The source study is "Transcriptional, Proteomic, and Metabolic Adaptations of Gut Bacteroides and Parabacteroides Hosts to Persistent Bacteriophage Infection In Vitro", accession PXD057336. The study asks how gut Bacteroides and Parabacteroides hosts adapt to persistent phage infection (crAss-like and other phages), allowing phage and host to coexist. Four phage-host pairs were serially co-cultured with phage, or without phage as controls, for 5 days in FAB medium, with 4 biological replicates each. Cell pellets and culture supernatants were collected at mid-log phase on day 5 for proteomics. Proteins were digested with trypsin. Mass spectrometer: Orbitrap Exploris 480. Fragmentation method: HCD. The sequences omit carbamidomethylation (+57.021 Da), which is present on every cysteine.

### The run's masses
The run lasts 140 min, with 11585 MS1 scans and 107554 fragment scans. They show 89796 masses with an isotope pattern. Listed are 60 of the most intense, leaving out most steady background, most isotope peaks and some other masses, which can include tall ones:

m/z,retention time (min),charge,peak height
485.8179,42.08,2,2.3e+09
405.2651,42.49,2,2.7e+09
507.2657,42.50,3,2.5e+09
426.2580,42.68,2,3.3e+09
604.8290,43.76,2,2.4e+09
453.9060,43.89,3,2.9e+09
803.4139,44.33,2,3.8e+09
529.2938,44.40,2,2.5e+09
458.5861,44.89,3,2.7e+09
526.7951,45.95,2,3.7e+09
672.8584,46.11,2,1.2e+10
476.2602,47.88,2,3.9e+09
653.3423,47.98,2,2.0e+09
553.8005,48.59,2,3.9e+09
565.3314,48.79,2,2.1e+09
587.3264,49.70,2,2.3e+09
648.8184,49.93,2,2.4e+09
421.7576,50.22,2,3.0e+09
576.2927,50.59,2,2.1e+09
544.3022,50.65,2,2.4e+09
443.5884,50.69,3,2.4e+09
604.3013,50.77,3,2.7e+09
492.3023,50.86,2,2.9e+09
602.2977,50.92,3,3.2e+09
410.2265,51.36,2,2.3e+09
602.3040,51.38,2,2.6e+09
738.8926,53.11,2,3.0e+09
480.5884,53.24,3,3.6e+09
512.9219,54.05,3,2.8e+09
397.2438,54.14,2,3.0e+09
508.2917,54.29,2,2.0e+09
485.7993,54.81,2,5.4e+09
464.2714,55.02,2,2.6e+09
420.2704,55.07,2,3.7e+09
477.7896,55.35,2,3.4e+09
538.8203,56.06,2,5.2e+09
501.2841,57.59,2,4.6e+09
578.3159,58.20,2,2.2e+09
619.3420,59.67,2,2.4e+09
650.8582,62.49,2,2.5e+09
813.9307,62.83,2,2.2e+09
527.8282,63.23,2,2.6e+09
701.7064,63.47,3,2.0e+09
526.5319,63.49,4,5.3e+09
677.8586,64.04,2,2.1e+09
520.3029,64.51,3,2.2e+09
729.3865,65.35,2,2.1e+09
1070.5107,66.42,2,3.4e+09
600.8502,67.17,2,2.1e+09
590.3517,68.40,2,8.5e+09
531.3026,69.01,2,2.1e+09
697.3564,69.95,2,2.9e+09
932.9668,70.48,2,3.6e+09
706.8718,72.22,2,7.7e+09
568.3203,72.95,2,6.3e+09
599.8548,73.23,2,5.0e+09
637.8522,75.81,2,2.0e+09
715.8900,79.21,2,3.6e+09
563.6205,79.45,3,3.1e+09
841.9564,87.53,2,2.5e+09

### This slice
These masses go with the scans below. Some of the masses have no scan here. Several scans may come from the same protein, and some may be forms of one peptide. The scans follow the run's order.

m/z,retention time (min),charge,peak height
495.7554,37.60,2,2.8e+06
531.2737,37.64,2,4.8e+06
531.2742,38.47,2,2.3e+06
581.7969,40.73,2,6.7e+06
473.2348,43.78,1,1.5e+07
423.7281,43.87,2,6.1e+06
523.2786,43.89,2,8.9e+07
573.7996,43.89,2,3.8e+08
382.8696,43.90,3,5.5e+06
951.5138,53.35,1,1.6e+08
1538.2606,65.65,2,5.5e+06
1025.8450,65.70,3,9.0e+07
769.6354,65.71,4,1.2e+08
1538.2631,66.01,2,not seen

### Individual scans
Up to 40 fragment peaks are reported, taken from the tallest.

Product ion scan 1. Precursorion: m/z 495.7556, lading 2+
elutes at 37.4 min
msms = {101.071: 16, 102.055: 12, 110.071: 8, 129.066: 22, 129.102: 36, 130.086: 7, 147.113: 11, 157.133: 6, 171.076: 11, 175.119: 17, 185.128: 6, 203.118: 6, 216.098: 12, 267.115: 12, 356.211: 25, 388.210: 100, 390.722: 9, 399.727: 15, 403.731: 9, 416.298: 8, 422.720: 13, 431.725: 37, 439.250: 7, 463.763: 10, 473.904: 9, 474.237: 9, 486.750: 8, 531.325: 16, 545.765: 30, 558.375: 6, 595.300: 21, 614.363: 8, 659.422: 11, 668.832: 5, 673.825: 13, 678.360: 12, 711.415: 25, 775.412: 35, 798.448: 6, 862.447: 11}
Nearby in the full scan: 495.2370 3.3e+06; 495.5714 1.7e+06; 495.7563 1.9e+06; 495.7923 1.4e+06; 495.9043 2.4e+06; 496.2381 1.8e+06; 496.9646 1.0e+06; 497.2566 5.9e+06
Plausible peptides:
#1 GASPM[Oxidation]DIKR [99%]
Annotated peaks: 101.071: a2; 129.066: b2; 175.119: y1; 216.098: b3; 356.211: y6-CH4SO++; 388.210: y6++; 399.727: y7-CH4SO++; 416.298: y3; 422.720: y7-H2O++; 431.725: y7++; 486.750: p-H2O++; 531.325: y4; 614.363: y5-CH4SO; 678.360: y5; 711.415: y6-CH4SO; 775.412: y6; 798.448: y7-CH4SO; 862.447: y7

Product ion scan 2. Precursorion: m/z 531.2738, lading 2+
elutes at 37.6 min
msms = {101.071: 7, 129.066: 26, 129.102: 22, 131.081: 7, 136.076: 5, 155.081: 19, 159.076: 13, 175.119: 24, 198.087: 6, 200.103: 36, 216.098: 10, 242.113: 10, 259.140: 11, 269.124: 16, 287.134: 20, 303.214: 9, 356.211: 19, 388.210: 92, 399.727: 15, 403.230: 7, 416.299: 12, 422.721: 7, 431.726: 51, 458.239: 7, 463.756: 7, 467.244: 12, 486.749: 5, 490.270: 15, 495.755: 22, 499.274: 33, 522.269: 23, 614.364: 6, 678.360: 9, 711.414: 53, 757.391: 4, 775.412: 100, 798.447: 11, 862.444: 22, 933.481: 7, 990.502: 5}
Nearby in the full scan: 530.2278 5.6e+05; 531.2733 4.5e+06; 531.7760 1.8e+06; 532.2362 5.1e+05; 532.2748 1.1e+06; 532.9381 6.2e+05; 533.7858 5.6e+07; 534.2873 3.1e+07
Relative to scan 1, the neutral mass is about 71.04 Da heavier. Recurring here: that scan's y1, y3, y5, y6, y6++, y7 and y7++. Shifted by that mass: scan 1's b2 to 200.103 (b3 here), b3 to 287.134 (b4 here).
Plausible peptides:
#1 AGASPM[Oxidation]DIKR [98%]
Annotated peaks: 101.071: a2; 129.066: b2; 131.081: internal AS-CO; 159.076: internal AS; 175.119: y1; 198.087: internal GAS-H2O; 200.103: b3; 216.098: internal GAS; 259.140: a4; 269.124: b4-H2O; 287.134: b4; 303.214: y2; 356.211: y6-CH4SO++; 388.210: y6++; 399.727: y7-CH4SO++; 416.299: y3; 422.721: y7-H2O++; 431.726: y7++; 458.239: y8-H2O++; 463.756: y9-CH4SO++; 467.244: y8++; 486.749: y9-H2O++; 495.755: y9++; 499.274: p-CH4SO++; 522.269: p-H2O++; 614.364: y5-CH4SO; 678.360: y5; 711.414: y6-CH4SO; 775.412: y6; 798.447: y7-CH4SO; 862.444: y7; 933.481: y8; 990.502: y9

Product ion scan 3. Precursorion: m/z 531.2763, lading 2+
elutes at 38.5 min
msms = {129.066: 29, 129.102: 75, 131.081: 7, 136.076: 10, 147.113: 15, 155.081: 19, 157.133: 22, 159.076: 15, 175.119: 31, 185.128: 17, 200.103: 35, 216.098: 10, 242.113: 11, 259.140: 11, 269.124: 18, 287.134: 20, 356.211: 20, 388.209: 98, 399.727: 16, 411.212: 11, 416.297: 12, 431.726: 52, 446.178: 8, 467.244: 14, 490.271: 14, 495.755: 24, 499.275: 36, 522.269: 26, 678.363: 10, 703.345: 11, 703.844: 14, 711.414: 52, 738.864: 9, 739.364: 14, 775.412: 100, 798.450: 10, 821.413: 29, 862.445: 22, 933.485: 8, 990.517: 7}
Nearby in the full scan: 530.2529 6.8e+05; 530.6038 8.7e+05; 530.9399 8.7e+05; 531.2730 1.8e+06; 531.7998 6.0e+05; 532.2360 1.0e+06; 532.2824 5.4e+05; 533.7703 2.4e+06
The same precursor as scan 2. Shared peaks include scan 2's y5, y6, y6++, y7, y7++, y8, y8++ and y9++.
Plausible peptides:
#1 AGASPM[Oxidation]DIKR [98%]
Annotated peaks: 129.066: b2; 131.081: internal AS-CO; 159.076: internal AS; 175.119: y1; 200.103: b3; 216.098: internal GAS; 259.140: a4; 269.124: b4-H2O; 287.134: b4; 356.211: y6-CH4SO++; 388.209: y6++; 399.727: y7-CH4SO++; 416.297: y3; 431.726: y7++; 467.244: y8++; 495.755: y9++; 499.275: p-CH4SO++; 522.269: p-H2O++; 678.363: y5; 711.414: y6-CH4SO; 775.412: y6; 798.450: y7-CH4SO; 862.445: y7; 933.485: y8

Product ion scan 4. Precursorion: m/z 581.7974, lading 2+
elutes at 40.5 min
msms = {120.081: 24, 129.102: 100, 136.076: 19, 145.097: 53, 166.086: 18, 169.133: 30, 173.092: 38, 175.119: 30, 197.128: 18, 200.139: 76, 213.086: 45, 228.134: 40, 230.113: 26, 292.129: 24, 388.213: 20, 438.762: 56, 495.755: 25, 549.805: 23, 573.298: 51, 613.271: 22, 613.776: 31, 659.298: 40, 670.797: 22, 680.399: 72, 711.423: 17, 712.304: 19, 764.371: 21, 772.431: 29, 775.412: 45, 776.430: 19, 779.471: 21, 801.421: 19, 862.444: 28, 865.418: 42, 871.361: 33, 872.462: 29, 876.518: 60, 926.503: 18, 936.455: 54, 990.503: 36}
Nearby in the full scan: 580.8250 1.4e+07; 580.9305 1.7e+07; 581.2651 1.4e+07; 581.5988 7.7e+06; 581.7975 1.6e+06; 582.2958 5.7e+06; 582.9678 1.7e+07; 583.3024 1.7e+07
Relative to scan 3, this peptide measures about 101.04 Da heavier. The peaks in common include scan 3's y1, y6, y6++, y7 and y9++. Shifted by that mass: scan 3's b2 to 230.113 (b3 here).
Plausible peptides:
#1 TAGASPM[Oxidation]DIKR [95%]
Annotated peaks: 145.097: a2; 173.092: b2; 175.119: y1; 230.113: b3; 388.213: y6++; 495.755: y9++; 775.412: y6; 862.444: y7; 926.503: y9-CH4SO; 990.503: y9

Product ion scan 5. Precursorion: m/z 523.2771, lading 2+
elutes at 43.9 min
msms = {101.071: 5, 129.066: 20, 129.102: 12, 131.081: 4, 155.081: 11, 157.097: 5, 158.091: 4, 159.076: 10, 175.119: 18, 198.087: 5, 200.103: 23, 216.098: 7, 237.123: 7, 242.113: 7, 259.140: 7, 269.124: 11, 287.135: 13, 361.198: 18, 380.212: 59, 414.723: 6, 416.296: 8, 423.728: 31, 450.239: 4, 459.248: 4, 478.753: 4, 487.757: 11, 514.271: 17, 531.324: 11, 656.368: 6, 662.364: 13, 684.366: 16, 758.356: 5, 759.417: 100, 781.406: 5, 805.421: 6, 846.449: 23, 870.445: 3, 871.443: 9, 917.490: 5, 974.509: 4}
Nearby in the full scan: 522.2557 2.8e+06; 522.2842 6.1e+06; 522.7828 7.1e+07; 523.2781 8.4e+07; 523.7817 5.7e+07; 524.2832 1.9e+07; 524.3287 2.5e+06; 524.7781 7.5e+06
Against scan 2, this peptide measures about 15.99 Da lighter. The peaks in common include that scan's b2, b3, b4, y1 and y3. Shifted by that mass, divided by the ion's charge: that scan's y5 to 662.364, y6 to 759.417, y6++ to 380.212, y7 to 846.449, y7++ to 423.728.
Plausible peptides:
#1 AGASPMDIKR [99%]
Annotated peaks: 101.071: a2; 129.066: b2; 131.081: internal AS-CO; 158.091: y1-NH3; 159.076: internal AS; 175.119: y1; 198.087: internal GAS-H2O; 200.103: b3; 216.098: internal GAS; 259.140: a4; 269.124: b4-H2O; 287.135: b4; 380.212: y6++; 414.723: y7-H2O++; 416.296: y3; 423.728: y7++; 450.239: y8-H2O++; 459.248: y8++; 478.753: y9-H2O++; 487.757: y9++; 514.271: p-H2O++; 531.324: y4; 662.364: y5; 759.417: y6; 846.449: y7; 917.490: y8; 974.509: y9

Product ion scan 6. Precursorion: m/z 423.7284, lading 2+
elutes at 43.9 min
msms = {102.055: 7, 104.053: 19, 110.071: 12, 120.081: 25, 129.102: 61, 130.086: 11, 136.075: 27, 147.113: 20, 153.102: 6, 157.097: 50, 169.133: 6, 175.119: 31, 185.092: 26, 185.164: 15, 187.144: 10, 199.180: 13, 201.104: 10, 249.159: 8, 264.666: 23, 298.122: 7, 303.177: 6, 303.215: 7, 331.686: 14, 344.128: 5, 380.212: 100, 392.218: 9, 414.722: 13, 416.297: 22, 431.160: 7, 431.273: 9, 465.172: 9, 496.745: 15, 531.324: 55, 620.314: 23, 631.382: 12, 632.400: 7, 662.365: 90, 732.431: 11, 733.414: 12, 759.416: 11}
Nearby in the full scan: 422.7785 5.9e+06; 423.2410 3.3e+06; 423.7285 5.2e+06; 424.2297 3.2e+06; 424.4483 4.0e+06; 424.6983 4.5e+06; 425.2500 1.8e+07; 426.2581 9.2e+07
Relative to scan 5, the neutral mass is about 199.10 Da lighter. The two peak together, so the shorter may have broken off the longer in the ion source. The peaks in common include that scan's y1, y3, y4, y5, y6 and y6++.
Plausible peptides:
#1 SPMDIKR [99%]
Annotated peaks: 104.053: imm(M); 157.097: a2; 175.119: y1; 185.092: b2; 298.122: b3-H2O; 303.215: y2; 331.686: y5++; 344.128: internal PMD; 380.212: y6++; 414.722: p-H2O++; 416.297: y3; 431.160: b4; 531.324: y4; 662.365: y5; 759.416: y6

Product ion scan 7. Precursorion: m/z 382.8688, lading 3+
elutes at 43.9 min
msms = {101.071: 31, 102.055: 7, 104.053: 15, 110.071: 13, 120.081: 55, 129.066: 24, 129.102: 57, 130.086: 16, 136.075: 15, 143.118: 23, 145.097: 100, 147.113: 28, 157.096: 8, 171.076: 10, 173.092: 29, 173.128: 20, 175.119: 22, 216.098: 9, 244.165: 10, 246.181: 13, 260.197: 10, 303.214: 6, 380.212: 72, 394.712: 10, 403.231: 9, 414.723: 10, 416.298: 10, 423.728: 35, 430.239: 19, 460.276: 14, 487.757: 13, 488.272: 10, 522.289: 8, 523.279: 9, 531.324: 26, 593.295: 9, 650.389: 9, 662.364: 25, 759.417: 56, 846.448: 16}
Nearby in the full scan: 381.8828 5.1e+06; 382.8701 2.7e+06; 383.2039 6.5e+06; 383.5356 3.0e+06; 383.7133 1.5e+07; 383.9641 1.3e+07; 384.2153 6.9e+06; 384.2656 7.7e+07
Compared with scan 4, the neutral mass is about 16.00 Da lighter. The peaks in common include that scan's b2 and y1. Moved by the same mass, divided by the ion's charge: that scan's y6 to 759.417, y6++ to 380.212, y7 to 846.448, y9++ to 487.757.
Plausible peptides:
#1 TAGASPMDIKR [99%]
Annotated peaks: 101.071: internal AG-CO; 104.053: imm(M); 129.066: internal AG; 145.097: a2; 173.092: b2; 175.119: y1; 216.098: internal GAS; 303.214: y2; 380.212: y6++; 414.723: y7-H2O++; 416.298: y3; 423.728: y7++; 487.757: y9++; 523.279: y10++; 531.324: y4; 662.364: y5; 759.417: y6; 846.448: y7

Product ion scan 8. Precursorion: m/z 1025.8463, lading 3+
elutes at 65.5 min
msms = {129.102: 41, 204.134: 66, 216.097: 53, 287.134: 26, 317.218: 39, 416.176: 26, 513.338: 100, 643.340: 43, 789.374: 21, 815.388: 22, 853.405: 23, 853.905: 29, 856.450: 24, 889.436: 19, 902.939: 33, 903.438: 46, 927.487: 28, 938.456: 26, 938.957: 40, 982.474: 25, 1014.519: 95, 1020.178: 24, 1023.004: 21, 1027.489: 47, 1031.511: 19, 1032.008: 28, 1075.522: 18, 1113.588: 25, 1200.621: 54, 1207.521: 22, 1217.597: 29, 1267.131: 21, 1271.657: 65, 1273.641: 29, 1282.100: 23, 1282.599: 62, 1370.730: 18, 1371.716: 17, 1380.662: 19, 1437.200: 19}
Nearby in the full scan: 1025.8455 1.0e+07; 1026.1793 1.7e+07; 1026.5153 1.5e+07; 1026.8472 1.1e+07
Plausible peptides:
#1 SQAEKVGDNYDKIEQVASVSANNDPVIGK [99%]
Annotated peaks: 129.102: y1-H2O; 204.134: y2; 216.097: b2; 287.134: b3; 317.218: y3; 416.176: b4; 513.338: y5; 643.340: b6; 789.374: b14++; 815.388: b8; 853.405: b15++; 853.905: b15++ M+1; 856.450: y8; 902.939: b16++; 903.438: b16++ M+1; 927.487: y9; 938.456: b17++; 938.957: b17++ M+1; 1014.519: y10; 1020.178: p-NH3+++; 1031.511: b19++; 1032.008: b19++ M+1; 1113.588: y11; 1200.621: y12; 1207.521: b11; 1271.657: y13; 1282.100: b24++; 1282.599: b24++ M+1; 1370.730: y14

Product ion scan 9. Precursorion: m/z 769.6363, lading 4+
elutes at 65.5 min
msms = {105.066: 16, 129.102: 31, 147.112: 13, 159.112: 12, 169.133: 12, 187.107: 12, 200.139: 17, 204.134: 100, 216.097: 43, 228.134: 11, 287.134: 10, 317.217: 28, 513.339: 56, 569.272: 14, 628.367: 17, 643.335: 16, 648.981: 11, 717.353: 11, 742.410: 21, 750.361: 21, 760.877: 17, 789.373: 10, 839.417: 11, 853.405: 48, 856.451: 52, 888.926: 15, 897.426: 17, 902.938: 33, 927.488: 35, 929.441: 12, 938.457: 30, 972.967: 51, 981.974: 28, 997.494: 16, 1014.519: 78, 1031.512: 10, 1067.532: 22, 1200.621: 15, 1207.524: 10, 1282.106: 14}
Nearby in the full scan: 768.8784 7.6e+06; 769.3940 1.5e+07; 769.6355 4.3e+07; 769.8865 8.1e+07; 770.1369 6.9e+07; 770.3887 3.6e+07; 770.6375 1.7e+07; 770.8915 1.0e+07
The same neutral mass as scan 8, at another charge and at about the same time. Shared peaks include that scan's b24++, y2, y3, y5, y8, y9, y10 and y12.
Plausible peptides:
#1 SQAEKVGDNYDKIEQVASVSANNDPVIGK [99%]
Annotated peaks: 129.102: y1-H2O; 147.112: y1; 159.112: y3++; 187.107: y2-NH3; 200.139: internal QV-CO; 204.134: y2; 216.097: b2; 228.134: internal QV; 287.134: b3; 317.217: y3; 513.339: y5; 569.272: b15+++; 628.367: y6; 643.335: b6; 742.410: y7; 789.373: b14++; 839.417: y8-NH3; 853.405: b15++; 856.451: y8; 902.938: b16++; 927.488: y9; 938.457: b17++; 972.967: b18-H2O++; 981.974: b18++; 997.494: y10-NH3; 1014.519: y10; 1031.512: b19++; 1200.621: y12; 1207.524: b11; 1282.106: b24++

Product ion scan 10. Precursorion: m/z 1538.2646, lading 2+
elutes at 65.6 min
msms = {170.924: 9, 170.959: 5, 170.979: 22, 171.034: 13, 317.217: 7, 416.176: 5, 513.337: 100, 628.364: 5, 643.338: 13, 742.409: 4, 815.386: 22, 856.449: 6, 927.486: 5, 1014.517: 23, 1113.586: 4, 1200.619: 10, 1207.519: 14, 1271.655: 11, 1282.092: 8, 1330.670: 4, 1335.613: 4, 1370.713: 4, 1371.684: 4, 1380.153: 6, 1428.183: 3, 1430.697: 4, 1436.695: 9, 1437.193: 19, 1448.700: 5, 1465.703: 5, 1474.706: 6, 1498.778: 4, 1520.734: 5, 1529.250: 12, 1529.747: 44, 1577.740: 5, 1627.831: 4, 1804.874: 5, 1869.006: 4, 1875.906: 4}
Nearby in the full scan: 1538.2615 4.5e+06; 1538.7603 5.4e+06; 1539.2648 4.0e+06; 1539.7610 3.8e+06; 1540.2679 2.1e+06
Same neutral mass as scan 9, in a different charge state and at about the same time. Recurring here: that scan's y3, y5, y6, y7, y8, y9, y10 and y12.
Plausible peptides:
#1 SQAEKVGDNYDKIEQVASVSANNDPVIGK [99%]
Annotated peaks: 317.217: y3; 416.176: b4; 513.337: y5; 628.364: y6; 643.338: b6; 742.409: y7; 815.386: b8; 856.449: y8; 927.486: y9; 1014.517: y10; 1113.586: y11; 1200.619: y12; 1207.519: b11; 1271.655: y13; 1282.092: b24++; 1330.670: y25++; 1335.613: b12; 1370.713: y14; 1380.153: b26++; 1428.183: b27-NH3++; 1436.695: b27++; 1437.193: b27++ M+1; 1448.700: b13; 1498.778: y15; 1529.250: p-H2O++; 1529.747: p-NH3++; 1577.740: b14; 1627.831: y16; 1804.874: b16; 1869.006: y18; 1875.906: b17

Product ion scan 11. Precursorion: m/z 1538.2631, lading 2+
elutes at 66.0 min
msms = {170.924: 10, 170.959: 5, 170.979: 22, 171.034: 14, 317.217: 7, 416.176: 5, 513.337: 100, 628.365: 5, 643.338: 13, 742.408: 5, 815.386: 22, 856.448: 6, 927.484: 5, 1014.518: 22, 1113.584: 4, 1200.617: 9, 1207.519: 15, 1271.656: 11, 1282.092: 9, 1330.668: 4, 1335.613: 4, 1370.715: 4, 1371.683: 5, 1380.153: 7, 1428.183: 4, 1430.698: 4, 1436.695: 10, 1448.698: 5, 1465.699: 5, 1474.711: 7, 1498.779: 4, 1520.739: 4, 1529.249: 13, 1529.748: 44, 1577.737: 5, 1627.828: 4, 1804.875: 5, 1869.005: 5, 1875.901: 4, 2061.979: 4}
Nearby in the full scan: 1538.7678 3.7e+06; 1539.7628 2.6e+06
Same precursor as scan 10 and at about the same time. Shared peaks include scan 10's y11, y12, y13, y14, y15, y16, y18 and y25++.
Plausible peptides:
#1 SQAEKVGDNYDKIEQVASVSANNDPVIGK [99%]
Annotated peaks: 317.217: y3; 416.176: b4; 513.337: y5; 628.365: y6; 643.338: b6; 742.408: y7; 815.386: b8; 856.448: y8; 927.484: y9; 1014.518: y10; 1113.584: y11; 1200.617: y12; 1207.519: b11; 1271.656: y13; 1282.092: b24++; 1330.668: y25++; 1335.613: b12; 1370.715: y14; 1380.153: b26++; 1428.183: b27-NH3++; 1436.695: b27++; 1448.698: b13; 1498.779: y15; 1529.249: p-H2O++; 1529.748: p-NH3++; 1577.737: b14; 1627.828: y16; 1804.875: b16; 1869.005: y18; 1875.901: b17

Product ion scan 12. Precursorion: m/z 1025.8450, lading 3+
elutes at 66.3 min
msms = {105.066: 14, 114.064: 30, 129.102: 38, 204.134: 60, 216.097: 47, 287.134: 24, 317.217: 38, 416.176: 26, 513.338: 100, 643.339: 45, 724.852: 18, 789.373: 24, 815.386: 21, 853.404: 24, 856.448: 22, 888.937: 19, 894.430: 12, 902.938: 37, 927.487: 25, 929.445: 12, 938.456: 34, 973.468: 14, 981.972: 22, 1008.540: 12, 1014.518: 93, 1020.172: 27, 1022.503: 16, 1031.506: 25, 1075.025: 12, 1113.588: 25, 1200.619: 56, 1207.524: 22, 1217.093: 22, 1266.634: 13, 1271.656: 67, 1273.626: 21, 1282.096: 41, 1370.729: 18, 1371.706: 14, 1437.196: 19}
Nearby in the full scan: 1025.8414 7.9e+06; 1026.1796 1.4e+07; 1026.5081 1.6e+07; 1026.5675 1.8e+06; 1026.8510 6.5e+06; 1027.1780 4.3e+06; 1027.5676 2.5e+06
The same neutral mass as scan 10, at another charge. The peaks in common include that scan's y5, y8, y9, y10, y11, y12, y13 and y14.
Plausible peptides:
#1 SQAEKVGDNYDKIEQVASVSANNDPVIGK [99%]
Annotated peaks: 129.102: y1-H2O; 204.134: y2; 216.097: b2; 287.134: b3; 317.217: y3; 416.176: b4; 513.338: y5; 643.339: b6; 724.852: b13++; 789.373: b14++; 815.386: b8; 853.404: b15++; 856.448: y8; 894.430: b16-NH3++; 902.938: b16++; 927.487: y9; 938.456: b17++; 981.972: b18++; 1014.518: y10; 1020.172: p-NH3+++; 1022.503: b19-H2O++; 1031.506: b19++; 1075.025: b20++; 1113.588: y11; 1200.619: y12; 1207.524: b11; 1217.093: y23++; 1266.634: y24++; 1271.656: y13; 1282.096: b24++; 1370.729: y14

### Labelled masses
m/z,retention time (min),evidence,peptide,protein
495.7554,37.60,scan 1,GASPM[Oxidation]DIKR,groL
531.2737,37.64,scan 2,AGASPM[Oxidation]DIKR,groL
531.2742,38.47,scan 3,AGASPM[Oxidation]DIKR,groL
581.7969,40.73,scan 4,TAGASPM[Oxidation]DIKR,groL
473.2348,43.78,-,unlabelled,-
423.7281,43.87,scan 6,SPMDIKR,groL
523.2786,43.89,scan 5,AGASPMDIKR,groL
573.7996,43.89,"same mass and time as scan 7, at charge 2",TAGASPMDIKR,groL
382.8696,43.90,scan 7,TAGASPMDIKR,groL
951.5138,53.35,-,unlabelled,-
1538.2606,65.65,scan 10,SQAEKVGDNYDKIEQVASVSANNDPVIGK,groL
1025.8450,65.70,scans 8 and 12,SQAEKVGDNYDKIEQVASVSANNDPVIGK,groL
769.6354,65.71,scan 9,SQAEKVGDNYDKIEQVASVSANNDPVIGK,groL
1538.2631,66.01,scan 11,SQAEKVGDNYDKIEQVASVSANNDPVIGK,groL

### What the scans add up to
- Scans 1, 2, 3, 4, 5, 6, 7, 8, 9, 10, 11 and 12: 5 peptides of Chaperonin GroEL (groL, A0A139LU47, Bacteroides intestinalis). These scans cover residues 107-117 and 132-160 of its 545 residues.